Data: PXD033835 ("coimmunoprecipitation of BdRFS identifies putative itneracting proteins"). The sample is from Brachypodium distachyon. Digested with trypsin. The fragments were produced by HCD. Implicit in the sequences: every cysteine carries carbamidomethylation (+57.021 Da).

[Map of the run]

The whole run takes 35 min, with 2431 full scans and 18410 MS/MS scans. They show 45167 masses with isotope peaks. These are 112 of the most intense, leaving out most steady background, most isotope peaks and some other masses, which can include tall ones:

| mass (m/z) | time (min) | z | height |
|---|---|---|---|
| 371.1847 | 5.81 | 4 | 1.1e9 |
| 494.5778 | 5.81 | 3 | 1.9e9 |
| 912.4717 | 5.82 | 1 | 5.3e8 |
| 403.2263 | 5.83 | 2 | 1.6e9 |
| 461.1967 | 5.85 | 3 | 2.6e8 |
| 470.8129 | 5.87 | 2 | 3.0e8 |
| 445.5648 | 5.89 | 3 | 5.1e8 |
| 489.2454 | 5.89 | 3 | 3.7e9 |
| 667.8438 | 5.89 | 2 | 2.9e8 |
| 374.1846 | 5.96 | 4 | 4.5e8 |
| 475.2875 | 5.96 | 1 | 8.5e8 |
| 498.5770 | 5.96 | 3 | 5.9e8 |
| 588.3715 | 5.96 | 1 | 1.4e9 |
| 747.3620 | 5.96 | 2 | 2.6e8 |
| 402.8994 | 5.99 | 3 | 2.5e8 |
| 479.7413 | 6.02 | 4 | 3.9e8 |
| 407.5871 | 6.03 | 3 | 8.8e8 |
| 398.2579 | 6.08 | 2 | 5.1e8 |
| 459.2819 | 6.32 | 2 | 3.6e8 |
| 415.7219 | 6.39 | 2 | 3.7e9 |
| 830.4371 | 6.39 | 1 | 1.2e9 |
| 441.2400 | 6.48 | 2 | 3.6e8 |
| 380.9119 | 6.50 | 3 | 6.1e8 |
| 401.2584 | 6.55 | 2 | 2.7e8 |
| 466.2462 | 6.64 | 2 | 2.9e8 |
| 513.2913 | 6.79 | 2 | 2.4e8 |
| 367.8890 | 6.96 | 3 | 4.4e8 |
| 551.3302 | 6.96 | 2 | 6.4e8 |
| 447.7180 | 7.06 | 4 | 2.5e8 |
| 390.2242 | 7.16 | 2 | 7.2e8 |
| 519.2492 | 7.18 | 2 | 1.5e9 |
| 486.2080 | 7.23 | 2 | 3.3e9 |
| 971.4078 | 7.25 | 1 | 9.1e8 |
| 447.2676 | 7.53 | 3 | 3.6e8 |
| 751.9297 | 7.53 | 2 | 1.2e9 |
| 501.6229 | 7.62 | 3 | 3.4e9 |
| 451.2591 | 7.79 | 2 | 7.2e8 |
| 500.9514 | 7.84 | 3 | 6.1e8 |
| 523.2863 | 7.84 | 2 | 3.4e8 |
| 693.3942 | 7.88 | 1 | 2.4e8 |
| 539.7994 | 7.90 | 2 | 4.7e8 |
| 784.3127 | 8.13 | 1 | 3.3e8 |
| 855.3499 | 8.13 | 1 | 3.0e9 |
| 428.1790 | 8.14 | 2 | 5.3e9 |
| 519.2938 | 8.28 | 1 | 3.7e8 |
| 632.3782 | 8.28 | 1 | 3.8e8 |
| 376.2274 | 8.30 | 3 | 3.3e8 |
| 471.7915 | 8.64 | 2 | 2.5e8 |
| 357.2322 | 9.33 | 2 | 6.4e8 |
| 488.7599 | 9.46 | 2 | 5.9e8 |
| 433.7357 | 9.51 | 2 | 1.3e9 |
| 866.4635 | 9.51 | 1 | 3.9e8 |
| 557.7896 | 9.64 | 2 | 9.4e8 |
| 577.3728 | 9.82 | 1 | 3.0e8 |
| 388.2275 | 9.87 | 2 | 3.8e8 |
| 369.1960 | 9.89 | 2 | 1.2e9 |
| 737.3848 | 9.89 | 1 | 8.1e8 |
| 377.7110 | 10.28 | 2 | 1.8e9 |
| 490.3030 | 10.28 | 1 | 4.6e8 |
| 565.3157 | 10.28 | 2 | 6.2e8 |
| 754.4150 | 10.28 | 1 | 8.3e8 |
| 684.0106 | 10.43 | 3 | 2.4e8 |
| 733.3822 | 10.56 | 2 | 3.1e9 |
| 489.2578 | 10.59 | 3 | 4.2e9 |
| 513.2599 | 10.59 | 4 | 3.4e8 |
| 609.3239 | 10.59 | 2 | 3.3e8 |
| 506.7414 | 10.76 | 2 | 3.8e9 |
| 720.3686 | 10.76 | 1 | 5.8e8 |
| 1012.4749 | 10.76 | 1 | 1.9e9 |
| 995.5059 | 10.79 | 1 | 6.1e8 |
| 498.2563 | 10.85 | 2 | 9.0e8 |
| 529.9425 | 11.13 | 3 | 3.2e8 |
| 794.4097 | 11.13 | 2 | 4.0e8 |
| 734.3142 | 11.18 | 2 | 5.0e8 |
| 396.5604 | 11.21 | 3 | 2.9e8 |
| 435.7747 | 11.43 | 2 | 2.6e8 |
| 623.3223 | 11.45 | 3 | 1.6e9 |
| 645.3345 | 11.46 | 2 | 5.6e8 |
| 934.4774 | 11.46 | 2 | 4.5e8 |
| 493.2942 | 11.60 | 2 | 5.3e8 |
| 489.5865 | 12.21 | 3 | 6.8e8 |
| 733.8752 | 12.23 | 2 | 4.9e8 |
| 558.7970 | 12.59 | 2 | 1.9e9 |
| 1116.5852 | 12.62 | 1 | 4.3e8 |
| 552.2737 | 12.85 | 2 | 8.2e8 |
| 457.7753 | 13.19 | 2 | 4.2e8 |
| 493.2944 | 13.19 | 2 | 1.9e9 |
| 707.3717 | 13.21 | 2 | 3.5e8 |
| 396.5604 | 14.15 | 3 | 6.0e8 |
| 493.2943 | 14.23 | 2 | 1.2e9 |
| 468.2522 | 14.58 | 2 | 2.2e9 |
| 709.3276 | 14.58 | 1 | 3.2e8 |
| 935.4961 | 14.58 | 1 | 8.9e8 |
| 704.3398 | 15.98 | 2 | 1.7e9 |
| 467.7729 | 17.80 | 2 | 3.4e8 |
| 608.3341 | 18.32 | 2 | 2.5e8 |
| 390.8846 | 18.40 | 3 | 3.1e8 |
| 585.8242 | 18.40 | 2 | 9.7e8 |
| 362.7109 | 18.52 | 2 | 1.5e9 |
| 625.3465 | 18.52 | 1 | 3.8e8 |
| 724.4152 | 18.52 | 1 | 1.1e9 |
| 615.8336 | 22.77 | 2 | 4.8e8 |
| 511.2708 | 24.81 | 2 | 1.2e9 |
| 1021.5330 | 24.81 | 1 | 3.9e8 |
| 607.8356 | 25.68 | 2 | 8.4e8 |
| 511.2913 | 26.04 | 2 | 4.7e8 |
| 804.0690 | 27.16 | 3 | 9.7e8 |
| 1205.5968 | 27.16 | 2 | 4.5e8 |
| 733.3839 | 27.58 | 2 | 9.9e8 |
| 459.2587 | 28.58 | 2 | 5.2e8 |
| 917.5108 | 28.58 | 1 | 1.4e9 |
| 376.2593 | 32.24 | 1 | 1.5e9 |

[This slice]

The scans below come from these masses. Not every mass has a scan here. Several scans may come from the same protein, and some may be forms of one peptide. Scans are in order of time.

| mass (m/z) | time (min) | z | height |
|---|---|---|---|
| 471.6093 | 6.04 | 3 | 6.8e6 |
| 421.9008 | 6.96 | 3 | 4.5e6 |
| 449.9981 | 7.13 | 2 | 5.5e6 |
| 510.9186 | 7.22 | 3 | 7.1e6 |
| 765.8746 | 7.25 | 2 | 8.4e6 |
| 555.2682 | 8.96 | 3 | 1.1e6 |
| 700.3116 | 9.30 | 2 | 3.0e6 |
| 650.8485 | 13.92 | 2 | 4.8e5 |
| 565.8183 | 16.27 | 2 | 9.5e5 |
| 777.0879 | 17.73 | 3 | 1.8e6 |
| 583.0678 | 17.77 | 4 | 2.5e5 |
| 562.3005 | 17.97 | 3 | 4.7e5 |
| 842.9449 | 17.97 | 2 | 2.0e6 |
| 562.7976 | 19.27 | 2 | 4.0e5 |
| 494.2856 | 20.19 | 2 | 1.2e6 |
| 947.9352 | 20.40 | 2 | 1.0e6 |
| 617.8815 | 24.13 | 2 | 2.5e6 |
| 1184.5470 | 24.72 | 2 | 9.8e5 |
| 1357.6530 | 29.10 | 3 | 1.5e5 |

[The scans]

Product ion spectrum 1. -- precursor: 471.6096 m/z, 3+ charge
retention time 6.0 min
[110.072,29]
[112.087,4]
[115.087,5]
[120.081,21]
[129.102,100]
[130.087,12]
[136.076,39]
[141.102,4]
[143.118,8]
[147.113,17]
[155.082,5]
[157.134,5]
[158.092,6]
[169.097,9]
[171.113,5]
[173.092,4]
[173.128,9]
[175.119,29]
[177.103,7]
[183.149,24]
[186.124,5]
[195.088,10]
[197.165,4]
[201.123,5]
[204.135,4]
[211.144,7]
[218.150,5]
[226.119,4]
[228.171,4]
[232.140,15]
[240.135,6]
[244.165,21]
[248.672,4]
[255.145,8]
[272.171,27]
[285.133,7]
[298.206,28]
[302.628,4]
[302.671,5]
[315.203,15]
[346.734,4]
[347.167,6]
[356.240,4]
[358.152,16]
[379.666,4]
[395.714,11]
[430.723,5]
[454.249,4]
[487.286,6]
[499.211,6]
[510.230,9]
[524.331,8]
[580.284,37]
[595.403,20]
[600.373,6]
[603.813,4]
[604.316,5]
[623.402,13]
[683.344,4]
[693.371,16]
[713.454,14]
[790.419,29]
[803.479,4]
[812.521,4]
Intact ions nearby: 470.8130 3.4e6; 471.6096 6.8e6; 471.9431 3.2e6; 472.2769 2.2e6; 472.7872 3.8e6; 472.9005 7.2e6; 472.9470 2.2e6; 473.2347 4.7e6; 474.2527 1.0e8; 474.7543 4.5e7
Proposed peptide: RAKPAVPLGANYR
Chance of being right: 0.99
Protein: Glucose-1-phosphate adenylyltransferase (LOC100832788, I1I399)
Labelled peaks:
175.119: y1
580.284: y5
693.371: y6
790.419: y7
395.714: y7++
356.240: b3
524.331: b5
623.402: b6
158.092: y1-NH3
595.403: a6
112.087: imm R-NH3
136.076: imm Y
Probably co-isolated: KVIITAPAK, 2+, precursor 470.81. Ions: y1 147.113, y2 218.150, b2 228.171, y3 315.203, y5 487.286, y6 600.373, y7 713.454, y8 812.521

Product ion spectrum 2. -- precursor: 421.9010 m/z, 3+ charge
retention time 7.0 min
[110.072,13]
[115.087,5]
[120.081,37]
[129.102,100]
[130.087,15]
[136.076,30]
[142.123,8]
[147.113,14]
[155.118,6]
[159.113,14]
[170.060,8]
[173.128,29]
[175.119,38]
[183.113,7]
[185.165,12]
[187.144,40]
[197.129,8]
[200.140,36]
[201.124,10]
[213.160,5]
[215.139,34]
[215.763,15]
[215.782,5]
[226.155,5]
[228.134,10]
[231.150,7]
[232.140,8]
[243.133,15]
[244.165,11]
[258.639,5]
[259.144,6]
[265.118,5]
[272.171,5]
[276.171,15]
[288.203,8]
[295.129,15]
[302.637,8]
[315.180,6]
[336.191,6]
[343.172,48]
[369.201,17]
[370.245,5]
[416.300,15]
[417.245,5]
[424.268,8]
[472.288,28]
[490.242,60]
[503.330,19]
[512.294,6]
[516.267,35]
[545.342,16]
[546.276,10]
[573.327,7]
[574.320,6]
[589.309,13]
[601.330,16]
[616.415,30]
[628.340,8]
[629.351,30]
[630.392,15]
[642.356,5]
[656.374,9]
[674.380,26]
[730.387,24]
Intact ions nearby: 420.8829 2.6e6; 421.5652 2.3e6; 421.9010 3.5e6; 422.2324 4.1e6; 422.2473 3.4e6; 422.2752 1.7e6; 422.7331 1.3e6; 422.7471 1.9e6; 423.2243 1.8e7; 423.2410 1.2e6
Proposed peptide: RADFVEEIRK as its M+1 isotope
Chance of being right: 0.99
Protein: Uncharacterized protein (LOC100846375, I1IWF2)
Labelled peaks:
147.113: y1
416.300: y3
545.342: y4
674.380: y5
343.172: b3
490.242: b4
589.309: b5
129.102: y1-H2O
130.087: y1-NH3
200.140: y3-NH3++
656.374: y5-H2O
315.180: a3
120.081: imm F

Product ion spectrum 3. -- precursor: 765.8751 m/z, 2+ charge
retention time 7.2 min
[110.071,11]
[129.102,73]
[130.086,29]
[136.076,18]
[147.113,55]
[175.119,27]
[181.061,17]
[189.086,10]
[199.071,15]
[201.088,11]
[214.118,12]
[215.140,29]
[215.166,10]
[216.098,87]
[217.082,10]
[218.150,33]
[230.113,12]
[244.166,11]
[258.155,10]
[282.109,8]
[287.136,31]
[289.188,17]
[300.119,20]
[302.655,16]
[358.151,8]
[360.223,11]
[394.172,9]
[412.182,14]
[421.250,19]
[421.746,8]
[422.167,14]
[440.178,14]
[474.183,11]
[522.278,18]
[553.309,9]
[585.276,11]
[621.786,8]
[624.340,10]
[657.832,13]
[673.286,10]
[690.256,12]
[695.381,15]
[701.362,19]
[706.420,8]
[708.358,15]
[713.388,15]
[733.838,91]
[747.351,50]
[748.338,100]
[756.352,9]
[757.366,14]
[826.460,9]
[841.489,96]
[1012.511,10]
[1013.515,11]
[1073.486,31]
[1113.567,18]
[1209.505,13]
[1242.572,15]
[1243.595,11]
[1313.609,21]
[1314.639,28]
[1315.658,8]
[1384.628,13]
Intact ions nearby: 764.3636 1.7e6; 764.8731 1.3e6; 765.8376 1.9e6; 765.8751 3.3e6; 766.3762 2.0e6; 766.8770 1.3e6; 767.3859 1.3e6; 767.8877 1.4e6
Proposed peptide: DTTQEDPREVAAAK
Chance of being right: 0.99
Protein: Succinate--CoA ligase [ADP-forming] subunit beta, mitochondrial (LOC100835038, I1IBP6)
Labelled peaks:
147.113: y1
218.150: y2
289.188: y3
360.223: y4
841.489: y8
421.250: y8++
1314.639: y12
657.832: y12++
708.358: y13++
217.082: b2
690.256: b6
1242.572: b11
621.786: b11++
1313.609: b12
1384.628: b13
129.102: y1-H2O
130.086: y1-NH3
199.071: b2-H2O
300.119: b3-H2O
189.086: a2
757.366: prec-NH3++
214.118: int AAA
474.183: int TQED
553.309: int PREVA

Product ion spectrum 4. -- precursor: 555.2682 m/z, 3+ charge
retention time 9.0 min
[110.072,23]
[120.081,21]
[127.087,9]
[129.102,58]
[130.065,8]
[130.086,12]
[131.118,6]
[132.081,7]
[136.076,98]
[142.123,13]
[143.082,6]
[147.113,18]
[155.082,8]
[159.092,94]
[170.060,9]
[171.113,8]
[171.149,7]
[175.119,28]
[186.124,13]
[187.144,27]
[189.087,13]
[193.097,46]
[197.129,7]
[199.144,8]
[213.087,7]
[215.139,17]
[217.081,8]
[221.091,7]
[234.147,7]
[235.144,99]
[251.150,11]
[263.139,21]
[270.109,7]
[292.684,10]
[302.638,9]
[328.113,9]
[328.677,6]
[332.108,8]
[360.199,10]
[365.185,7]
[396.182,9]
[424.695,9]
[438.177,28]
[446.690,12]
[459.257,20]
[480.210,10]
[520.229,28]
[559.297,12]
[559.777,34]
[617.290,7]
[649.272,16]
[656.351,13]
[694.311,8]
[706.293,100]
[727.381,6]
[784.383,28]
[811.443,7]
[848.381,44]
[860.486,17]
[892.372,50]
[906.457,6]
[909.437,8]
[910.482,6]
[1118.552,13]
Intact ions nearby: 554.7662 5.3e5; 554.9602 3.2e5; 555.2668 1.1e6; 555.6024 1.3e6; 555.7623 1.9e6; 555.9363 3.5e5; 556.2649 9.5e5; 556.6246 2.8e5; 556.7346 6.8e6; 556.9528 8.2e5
Proposed peptide: ITSEDPDDGFKPTGGK
Chance of being right: 0.90
Protein: Uncharacterized protein (LOC100846375, I1IWF2)
Labelled peaks:
147.113: y1
459.257: y5
1118.552: y11
559.777: y11++
617.290: y12++
215.139: b2
129.102: y1-H2O
130.086: y1-NH3
186.124: y2-H2O
197.129: b2-H2O
187.144: a2
120.081: imm F
Probably co-isolated: YVGPDVDAM(ox)K, 2+, precursor 555.76. Ions: b2 263.139, y3 365.185, y4 480.210, y6 694.311, y8 848.381

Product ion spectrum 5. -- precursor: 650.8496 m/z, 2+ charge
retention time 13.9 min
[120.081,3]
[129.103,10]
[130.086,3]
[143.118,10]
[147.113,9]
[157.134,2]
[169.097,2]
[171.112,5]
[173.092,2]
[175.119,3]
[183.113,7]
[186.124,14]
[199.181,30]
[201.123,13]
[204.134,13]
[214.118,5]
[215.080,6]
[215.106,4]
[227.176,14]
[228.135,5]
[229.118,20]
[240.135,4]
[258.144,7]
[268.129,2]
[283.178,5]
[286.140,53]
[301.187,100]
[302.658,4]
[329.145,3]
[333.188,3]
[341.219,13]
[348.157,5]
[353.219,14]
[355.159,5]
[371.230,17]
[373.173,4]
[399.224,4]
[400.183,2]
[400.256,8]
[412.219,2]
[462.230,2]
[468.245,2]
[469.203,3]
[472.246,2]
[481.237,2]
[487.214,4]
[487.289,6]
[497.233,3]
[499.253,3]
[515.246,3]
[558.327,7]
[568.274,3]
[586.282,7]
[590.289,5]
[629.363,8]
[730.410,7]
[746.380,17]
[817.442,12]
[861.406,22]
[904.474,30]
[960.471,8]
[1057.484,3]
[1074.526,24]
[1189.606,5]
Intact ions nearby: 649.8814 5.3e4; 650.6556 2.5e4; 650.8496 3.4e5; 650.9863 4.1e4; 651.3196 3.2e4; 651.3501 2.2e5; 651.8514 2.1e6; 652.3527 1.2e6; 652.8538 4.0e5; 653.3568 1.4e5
Proposed peptide: IINVDGVQEASR
Chance of being right: 0.99
Protein: a variant or close relative of Glucose-1-phosphate adenylyltransferase (LOC100832788, I1I399)
Labelled peaks:
175.119: y1
333.188: y3
462.230: y4
590.289: y5
746.380: y7
861.406: y8
960.471: y9
1074.526: y10
227.176: b2
341.219: b3
1057.484: y10-NH3
199.181: a2
329.145: int NVD
400.183: int DGVQ

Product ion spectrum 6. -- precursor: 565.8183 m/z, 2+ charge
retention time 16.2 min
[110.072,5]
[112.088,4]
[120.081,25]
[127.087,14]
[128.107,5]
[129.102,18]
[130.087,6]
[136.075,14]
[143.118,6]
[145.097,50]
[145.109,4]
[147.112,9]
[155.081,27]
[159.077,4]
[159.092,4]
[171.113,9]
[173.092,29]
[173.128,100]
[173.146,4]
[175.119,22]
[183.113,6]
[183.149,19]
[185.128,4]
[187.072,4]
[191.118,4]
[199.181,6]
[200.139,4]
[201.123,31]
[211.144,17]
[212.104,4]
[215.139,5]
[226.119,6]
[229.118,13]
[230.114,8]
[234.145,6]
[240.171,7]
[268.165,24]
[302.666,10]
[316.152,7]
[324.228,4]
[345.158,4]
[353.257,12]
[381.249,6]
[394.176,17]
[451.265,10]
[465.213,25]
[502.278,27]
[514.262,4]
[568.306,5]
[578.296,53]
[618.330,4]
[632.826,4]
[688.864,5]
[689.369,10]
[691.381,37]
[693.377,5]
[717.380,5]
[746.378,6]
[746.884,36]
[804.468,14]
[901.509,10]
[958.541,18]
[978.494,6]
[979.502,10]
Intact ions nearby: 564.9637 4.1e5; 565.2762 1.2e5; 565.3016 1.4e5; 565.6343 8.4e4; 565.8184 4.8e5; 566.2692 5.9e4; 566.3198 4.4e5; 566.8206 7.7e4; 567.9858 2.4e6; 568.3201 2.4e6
Proposed peptide: TAGPLIIACSK
Chance of being right: 0.99
Protein: Succinate--CoA ligase [ADP-forming] subunit beta, mitochondrial (LOC100835038, I1IBP6)
Labelled peaks:
147.112: y1
234.145: y2
394.176: y3
465.213: y4
578.296: y5
691.381: y6
804.468: y7
901.509: y8
451.265: y8++
958.541: y9
173.092: b2
230.114: b3
129.102: y1-H2O
130.087: y1-NH3
155.081: b2-H2O
212.104: b3-H2O
145.097: a2
226.119: int AGP
268.165: int GPL
324.228: int PLI
345.158: int IAC
381.249: int GPLI

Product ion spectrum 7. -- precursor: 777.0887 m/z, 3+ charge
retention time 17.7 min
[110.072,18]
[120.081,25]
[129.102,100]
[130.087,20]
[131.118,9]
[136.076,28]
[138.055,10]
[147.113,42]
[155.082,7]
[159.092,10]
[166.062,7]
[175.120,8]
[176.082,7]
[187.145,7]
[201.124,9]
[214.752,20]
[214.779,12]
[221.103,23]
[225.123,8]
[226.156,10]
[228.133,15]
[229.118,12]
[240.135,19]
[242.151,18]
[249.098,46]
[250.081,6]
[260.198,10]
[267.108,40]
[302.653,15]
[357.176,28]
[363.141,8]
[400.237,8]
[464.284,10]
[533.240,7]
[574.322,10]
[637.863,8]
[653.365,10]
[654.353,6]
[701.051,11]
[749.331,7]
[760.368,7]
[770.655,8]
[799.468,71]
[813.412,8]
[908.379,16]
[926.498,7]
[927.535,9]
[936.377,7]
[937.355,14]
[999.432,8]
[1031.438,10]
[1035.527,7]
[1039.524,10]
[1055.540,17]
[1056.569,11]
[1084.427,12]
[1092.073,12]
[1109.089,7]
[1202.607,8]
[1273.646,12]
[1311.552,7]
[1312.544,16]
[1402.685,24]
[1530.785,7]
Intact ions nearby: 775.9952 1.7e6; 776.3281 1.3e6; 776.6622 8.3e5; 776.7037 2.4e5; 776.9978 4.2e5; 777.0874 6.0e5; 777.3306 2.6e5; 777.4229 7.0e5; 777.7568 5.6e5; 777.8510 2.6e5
Proposed peptide: IDEEGRIIEFAEKPKGEQLK
Chance of being right: 0.99
Protein: Glucose-1-phosphate adenylyltransferase (LOC100832788, I1I399)
Labelled peaks:
147.113: y1
260.198: y2
574.322: y5
799.468: y7
400.237: y7++
464.284: y8++
637.863: y11++
701.051: y18+++
229.118: b2
813.412: b7
926.498: b8
1055.540: b9
1202.607: b10
1273.646: b11
1402.685: b12
1530.785: b13
1035.527: b18++
1092.073: b19++
129.102: y1-H2O
130.087: y1-NH3
201.124: a2
653.365: int PKGEQL
120.081: imm F

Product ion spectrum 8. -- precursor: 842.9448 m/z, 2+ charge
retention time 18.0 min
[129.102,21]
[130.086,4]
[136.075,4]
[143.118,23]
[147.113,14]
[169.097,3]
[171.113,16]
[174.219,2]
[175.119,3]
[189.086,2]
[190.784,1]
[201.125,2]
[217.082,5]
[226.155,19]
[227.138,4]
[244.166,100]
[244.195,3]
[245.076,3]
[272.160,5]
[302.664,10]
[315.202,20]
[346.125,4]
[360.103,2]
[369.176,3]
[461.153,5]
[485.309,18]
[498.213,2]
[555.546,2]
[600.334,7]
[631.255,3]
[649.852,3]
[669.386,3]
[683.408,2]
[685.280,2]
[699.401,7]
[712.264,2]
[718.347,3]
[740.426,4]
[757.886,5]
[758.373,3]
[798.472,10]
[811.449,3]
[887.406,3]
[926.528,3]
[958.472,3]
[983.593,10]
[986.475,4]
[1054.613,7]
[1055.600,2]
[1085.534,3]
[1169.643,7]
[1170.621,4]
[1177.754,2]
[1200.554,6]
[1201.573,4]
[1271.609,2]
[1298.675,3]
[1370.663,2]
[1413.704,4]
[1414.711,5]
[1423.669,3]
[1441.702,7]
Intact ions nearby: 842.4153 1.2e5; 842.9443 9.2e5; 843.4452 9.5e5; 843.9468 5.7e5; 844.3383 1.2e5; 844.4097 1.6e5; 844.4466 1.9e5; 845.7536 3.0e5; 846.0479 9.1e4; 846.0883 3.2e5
Proposed peptide: GITDEDAGKVVDGLAPK
Chance of being right: 0.99
Protein: Succinate--CoA ligase [ADP-forming] subunit beta, mitochondrial (LOC100835038, I1IBP6)
Labelled peaks:
147.113: y1
244.166: y2
315.202: y3
485.309: y5
600.334: y6
699.401: y7
798.472: y8
983.593: y10
1054.613: y11
1169.643: y12
1298.675: y13
649.852: y13++
1413.704: y14
757.886: y15++
171.113: b2
272.160: b3
631.255: b6
887.406: b9
986.475: b10
1085.534: b11
1200.554: b12
1370.663: b14
1441.702: b15
129.102: y1-H2O
130.086: y1-NH3
226.155: y2-H2O
227.138: y2-NH3
369.176: b4-H2O
498.213: b5-H2O
143.118: a2
169.097: int AP
189.086: int TD-CO
217.082: int TD
245.076: int DE
346.125: int TDE
360.103: int DED
461.153: int TDED
1414.711: y14 isotope

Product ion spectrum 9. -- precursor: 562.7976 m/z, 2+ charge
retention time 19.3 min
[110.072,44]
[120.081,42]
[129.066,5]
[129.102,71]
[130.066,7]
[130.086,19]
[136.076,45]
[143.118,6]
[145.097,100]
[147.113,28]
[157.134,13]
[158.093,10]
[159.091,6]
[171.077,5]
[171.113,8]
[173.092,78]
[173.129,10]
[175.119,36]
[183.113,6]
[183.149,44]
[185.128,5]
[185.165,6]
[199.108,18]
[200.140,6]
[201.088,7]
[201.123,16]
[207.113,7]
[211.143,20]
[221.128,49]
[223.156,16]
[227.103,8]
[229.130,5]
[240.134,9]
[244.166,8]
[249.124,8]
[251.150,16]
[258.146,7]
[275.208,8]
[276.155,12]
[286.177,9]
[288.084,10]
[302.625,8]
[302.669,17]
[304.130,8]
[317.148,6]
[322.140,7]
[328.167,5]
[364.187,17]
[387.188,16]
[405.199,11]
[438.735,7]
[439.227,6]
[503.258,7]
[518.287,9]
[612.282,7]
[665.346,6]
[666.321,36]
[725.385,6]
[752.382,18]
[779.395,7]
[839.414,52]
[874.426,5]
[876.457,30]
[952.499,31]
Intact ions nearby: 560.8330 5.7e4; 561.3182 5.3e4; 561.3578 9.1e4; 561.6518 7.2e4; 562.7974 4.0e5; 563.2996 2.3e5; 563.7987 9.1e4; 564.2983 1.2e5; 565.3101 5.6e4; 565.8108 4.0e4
Proposed peptide: TAISSFIEEK
Chance of being right: 0.99
Protein: H15 domain-containing protein (LOC100846746, I1IPZ6)
Labelled peaks:
147.113: y1
276.155: y2
405.199: y3
518.287: y4
665.346: y5
752.382: y6
839.414: y7
952.499: y8
173.092: b2
286.177: b3
129.102: y1-H2O
130.086: y1-NH3
258.146: y2-H2O
387.188: y3-H2O
145.097: a2
304.130: int SSF-H2O
322.140: int SSF
120.081: imm F

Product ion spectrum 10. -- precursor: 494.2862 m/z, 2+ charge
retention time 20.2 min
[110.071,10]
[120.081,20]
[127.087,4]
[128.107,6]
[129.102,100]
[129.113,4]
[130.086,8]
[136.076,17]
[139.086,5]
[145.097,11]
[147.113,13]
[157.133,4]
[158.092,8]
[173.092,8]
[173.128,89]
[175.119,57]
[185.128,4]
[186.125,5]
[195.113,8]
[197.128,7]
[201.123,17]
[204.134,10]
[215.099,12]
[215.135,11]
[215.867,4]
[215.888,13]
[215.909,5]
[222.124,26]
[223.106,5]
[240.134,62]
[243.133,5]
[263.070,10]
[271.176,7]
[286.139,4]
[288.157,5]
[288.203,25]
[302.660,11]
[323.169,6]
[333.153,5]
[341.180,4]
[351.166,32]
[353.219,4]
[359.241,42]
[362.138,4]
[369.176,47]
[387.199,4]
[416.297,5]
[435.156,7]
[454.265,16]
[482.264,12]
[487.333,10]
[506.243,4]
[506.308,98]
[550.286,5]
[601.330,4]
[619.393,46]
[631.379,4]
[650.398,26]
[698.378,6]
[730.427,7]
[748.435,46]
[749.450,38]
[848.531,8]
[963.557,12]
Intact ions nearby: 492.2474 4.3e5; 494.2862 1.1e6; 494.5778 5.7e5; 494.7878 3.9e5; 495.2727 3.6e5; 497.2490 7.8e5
Proposed peptide: (pyro)-QKEIFALR
Chance of being right: 0.99
Protein: Succinate--CoA ligase [ADP-forming] subunit beta, mitochondrial (LOC100835038, I1IBP6)
Labelled peaks:
175.119: y1
288.203: y2
359.241: y3
506.308: y4
619.393: y5
748.435: y6
240.134: b2
369.176: b3
482.264: b4
158.092: y1-NH3
271.176: y2-NH3
730.427: y6-H2O
222.124: b2-H2O
223.106: b2-NH3
351.166: b3-H2O
341.180: a3
454.265: a4
157.133: int AL-CO
185.128: int AL
243.133: int EI
120.081: imm F
129.113: imm R

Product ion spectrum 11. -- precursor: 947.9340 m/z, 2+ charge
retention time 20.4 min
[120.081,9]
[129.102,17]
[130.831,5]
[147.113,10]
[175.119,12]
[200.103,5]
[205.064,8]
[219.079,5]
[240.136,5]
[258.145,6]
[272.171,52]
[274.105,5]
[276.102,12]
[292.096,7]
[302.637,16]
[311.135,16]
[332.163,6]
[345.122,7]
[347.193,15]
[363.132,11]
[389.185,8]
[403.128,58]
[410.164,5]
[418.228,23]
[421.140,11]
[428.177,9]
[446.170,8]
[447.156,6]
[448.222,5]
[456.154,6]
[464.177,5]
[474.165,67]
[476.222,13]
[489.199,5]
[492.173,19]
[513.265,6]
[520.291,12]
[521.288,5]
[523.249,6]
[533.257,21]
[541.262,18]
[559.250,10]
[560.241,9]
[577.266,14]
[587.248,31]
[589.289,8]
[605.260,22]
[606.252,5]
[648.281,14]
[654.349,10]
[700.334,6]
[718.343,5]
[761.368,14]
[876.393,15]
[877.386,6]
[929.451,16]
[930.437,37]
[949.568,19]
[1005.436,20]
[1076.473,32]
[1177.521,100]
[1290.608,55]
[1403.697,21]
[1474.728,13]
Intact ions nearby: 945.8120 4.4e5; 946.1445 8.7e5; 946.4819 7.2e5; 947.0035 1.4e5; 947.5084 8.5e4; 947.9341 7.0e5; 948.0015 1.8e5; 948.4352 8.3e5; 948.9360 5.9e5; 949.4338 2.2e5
Proposed peptide: ESGM(ox)ALITAEDLDDAAEK
Chance of being right: 0.99
Protein: Succinate--CoA ligase [ADP-forming] subunit beta, mitochondrial (LOC100835038, I1IBP6)
Labelled peaks:
147.113: y1
347.193: y3
418.228: y4
533.257: y5
648.281: y6
761.368: y7
876.393: y8
1005.436: y9
1076.473: y10
1177.521: y11
1290.608: y12
1403.697: y13
1474.728: y14
274.105: b3
421.140: b4
492.173: b5
605.260: b6
718.343: b7
129.102: y1-H2O
258.145: y2-H2O
403.128: b4-H2O
428.177: b5-CH4SO
474.165: b5-H2O
541.262: b6-CH4SO
587.248: b6-H2O
654.349: b7-CH4SO
700.334: b7-H2O
464.177: a5
577.266: a6
205.064: int GM(ox)
219.079: int M(ox)A
276.102: int GM(ox)A
292.096: int SGM(ox)
332.163: int M(ox)AL
363.132: int SGM(ox)A
389.185: int GM(ox)AL

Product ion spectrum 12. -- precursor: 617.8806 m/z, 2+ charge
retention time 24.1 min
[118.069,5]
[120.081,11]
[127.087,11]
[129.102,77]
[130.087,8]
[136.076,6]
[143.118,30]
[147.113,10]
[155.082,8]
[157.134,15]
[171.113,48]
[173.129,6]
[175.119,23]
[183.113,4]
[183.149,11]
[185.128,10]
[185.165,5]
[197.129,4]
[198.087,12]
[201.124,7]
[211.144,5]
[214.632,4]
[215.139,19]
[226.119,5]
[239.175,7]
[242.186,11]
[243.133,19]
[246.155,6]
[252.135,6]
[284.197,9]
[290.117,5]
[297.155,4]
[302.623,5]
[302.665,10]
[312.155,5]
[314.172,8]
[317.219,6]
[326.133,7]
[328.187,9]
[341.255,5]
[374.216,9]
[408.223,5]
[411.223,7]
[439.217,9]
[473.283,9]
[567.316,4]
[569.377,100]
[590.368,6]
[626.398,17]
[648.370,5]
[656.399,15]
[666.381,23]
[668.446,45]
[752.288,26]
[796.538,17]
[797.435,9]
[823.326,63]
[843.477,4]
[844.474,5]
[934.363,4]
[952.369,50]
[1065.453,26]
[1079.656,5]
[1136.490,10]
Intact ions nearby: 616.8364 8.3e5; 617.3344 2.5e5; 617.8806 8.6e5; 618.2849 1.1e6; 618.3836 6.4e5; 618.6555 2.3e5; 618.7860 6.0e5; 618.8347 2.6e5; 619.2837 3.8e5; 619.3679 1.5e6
Proposed peptide: (pyro)-QVDLKVPVVVR
Chance of being right: 0.99
Protein: Succinate--CoA ligase [ADP-forming] subunit beta, mitochondrial (LOC100835038, I1IBP6)
Labelled peaks:
175.119: y1
569.377: y5
668.446: y6
796.538: y7
326.133: b3
439.217: b4
567.316: b5
666.381: b6
648.370: b6-H2O
183.113: a2
411.223: a4
328.187: int VDL
341.255: int LKV

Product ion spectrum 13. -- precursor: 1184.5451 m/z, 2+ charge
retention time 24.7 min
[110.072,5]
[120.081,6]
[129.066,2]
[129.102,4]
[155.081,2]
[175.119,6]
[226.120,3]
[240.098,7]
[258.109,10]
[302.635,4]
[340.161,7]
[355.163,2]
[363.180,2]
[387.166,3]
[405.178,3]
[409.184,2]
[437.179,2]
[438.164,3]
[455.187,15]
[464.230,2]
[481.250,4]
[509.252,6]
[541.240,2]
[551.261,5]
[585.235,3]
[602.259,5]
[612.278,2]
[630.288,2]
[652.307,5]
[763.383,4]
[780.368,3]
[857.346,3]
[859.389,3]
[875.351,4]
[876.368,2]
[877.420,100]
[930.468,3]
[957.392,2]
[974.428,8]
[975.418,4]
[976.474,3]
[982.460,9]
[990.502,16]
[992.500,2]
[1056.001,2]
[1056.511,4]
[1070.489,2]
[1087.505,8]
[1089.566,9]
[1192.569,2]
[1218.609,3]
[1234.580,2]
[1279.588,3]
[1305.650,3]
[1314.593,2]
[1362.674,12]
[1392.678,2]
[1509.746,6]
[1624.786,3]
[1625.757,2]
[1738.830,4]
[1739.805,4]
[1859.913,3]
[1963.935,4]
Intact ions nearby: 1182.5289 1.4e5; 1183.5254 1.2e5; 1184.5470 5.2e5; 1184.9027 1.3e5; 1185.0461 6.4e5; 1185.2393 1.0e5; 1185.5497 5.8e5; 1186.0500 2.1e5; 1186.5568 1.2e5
Proposed peptide: EQFPGANDFGSEVIPGATSTGMR
Chance of being right: 0.99
Protein: Glucose-1-phosphate adenylyltransferase (LOC100832788, I1I399)
Labelled peaks:
175.119: y1
363.180: y3
464.230: y4
551.261: y5
652.307: y6
780.368: y8
877.420: y9
990.502: y10
1089.566: y11
1218.609: y12
1305.650: y13
1362.674: y14
1509.746: y15
1624.786: y16
1738.830: y17
1963.935: y20
982.460: y20++
1056.001: y21++
258.109: b2
405.178: b3
630.288: b6
240.098: b2-H2O
387.166: b3-H2O
541.240: b5-H2O
612.278: b6-H2O
129.066: int GA
155.081: int PG
226.120: int PGA
340.161: int PGAN
455.187: int PGAND
602.259: int PGANDF
120.081: imm F
1056.511: y21++ isotope

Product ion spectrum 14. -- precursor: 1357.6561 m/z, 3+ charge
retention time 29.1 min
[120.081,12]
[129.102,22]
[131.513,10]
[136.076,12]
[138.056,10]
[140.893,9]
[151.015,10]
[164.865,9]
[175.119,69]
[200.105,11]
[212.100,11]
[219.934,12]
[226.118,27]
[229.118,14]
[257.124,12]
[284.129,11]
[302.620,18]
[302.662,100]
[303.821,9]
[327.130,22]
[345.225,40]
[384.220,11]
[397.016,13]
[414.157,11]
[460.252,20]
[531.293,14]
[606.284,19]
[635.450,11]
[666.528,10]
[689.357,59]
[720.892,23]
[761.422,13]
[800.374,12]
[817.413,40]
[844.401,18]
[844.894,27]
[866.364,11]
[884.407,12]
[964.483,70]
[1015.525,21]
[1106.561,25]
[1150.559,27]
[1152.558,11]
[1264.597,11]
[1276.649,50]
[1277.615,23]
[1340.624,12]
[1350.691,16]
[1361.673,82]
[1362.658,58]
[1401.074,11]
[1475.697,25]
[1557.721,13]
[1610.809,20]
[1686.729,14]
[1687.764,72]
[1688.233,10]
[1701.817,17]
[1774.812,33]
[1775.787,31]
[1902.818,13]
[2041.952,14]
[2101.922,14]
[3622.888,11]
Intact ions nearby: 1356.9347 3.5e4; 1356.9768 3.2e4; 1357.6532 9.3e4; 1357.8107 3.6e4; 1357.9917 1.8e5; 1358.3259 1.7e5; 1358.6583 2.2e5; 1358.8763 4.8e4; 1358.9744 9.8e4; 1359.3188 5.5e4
Proposed peptide: AYGSNIGGYKNEGFVEVLAAQQSPDNPNWFQGTADAVR
Chance of being right: 0.90
Protein: Glucose-1-phosphate adenylyltransferase (LOC100832788, I1I399)
Labelled peaks:
175.119: y1
345.225: y3
460.252: y4
531.293: y5
689.357: y7
817.413: y8
964.483: y9
1150.559: y10
1264.597: y11
1361.673: y12
1475.697: y13
1687.764: y15
844.401: y15++
1774.812: y16
606.284: b6
1557.721: b15
800.374: y8-NH3
866.364: b9-NH3
884.407: b17-H2O++
229.118: int VE
257.124: int QQ
327.130: int PDN
120.081: imm F
136.076: imm Y

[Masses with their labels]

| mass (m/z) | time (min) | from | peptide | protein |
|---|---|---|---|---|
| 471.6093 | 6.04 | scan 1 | RAKPAVPLGANYR | Glucose-1-phosphate adenylyltransferase (I1I399) |
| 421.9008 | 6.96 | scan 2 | RADFVEEIRK as its M+1 isotope | Uncharacterized protein (I1IWF2) |
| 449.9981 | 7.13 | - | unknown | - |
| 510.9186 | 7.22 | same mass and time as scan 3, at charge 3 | DTTQEDPREVAAAK | Succinate--CoA ligase [ADP-forming] subunit beta, mitochondrial (I1IBP6) |
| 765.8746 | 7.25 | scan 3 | DTTQEDPREVAAAK | Succinate--CoA ligase [ADP-forming] subunit beta, mitochondrial (I1IBP6) |
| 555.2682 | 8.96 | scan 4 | ITSEDPDDGFKPTGGK | Uncharacterized protein (I1IWF2) |
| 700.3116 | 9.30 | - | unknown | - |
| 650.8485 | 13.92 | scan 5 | IINVDGVQEASR | a variant or close relative of Glucose-1-phosphate adenylyltransferase (I1I399) |
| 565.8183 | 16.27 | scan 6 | TAGPLIIACSK | Succinate--CoA ligase [ADP-forming] subunit beta, mitochondrial (I1IBP6) |
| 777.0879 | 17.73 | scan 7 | IDEEGRIIEFAEKPKGEQLK | Glucose-1-phosphate adenylyltransferase (I1I399) |
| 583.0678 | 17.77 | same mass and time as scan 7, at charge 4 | IDEEGRIIEFAEKPKGEQLK | Glucose-1-phosphate adenylyltransferase (I1I399) |
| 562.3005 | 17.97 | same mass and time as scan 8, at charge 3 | GITDEDAGKVVDGLAPK | Succinate--CoA ligase [ADP-forming] subunit beta, mitochondrial (I1IBP6) |
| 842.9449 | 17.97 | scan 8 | GITDEDAGKVVDGLAPK | Succinate--CoA ligase [ADP-forming] subunit beta, mitochondrial (I1IBP6) |
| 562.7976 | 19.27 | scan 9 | TAISSFIEEK | H15 domain-containing protein (I1IPZ6) |
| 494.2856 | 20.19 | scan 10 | (pyro)-QKEIFALR | Succinate--CoA ligase [ADP-forming] subunit beta, mitochondrial (I1IBP6) |
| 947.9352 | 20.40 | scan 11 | ESGM(ox)ALITAEDLDDAAEK | Succinate--CoA ligase [ADP-forming] subunit beta, mitochondrial (I1IBP6) |
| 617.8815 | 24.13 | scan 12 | (pyro)-QVDLKVPVVVR | Succinate--CoA ligase [ADP-forming] subunit beta, mitochondrial (I1IBP6) |
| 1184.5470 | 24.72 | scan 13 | EQFPGANDFGSEVIPGATSTGMR | Glucose-1-phosphate adenylyltransferase (I1I399) |
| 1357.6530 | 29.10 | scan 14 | AYGSNIGGYKNEGFVEVLAAQQSPDNPNWFQGTADAVR | Glucose-1-phosphate adenylyltransferase (I1I399) |

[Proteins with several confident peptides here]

- Scans 1, 5, 7, 13 and 14: 5 peptides of Glucose-1-phosphate adenylyltransferase (LOC100832788, I1I399) or of its close relatives.
- Scans 2 and 4: 2 peptides of Uncharacterized protein (LOC100846375, I1IWF2). These scans cover residues 534-549 and 2323-2332 of its 2335 residues.
- Scans 3, 6, 8, 10, 11 and 12: 6 peptides of Succinate--CoA ligase [ADP-forming] subunit beta, mitochondrial (LOC100835038, I1IBP6). These scans cover residues 153-163, 189-205, 261-282, 373-383 and 398-415 of its 422 residues.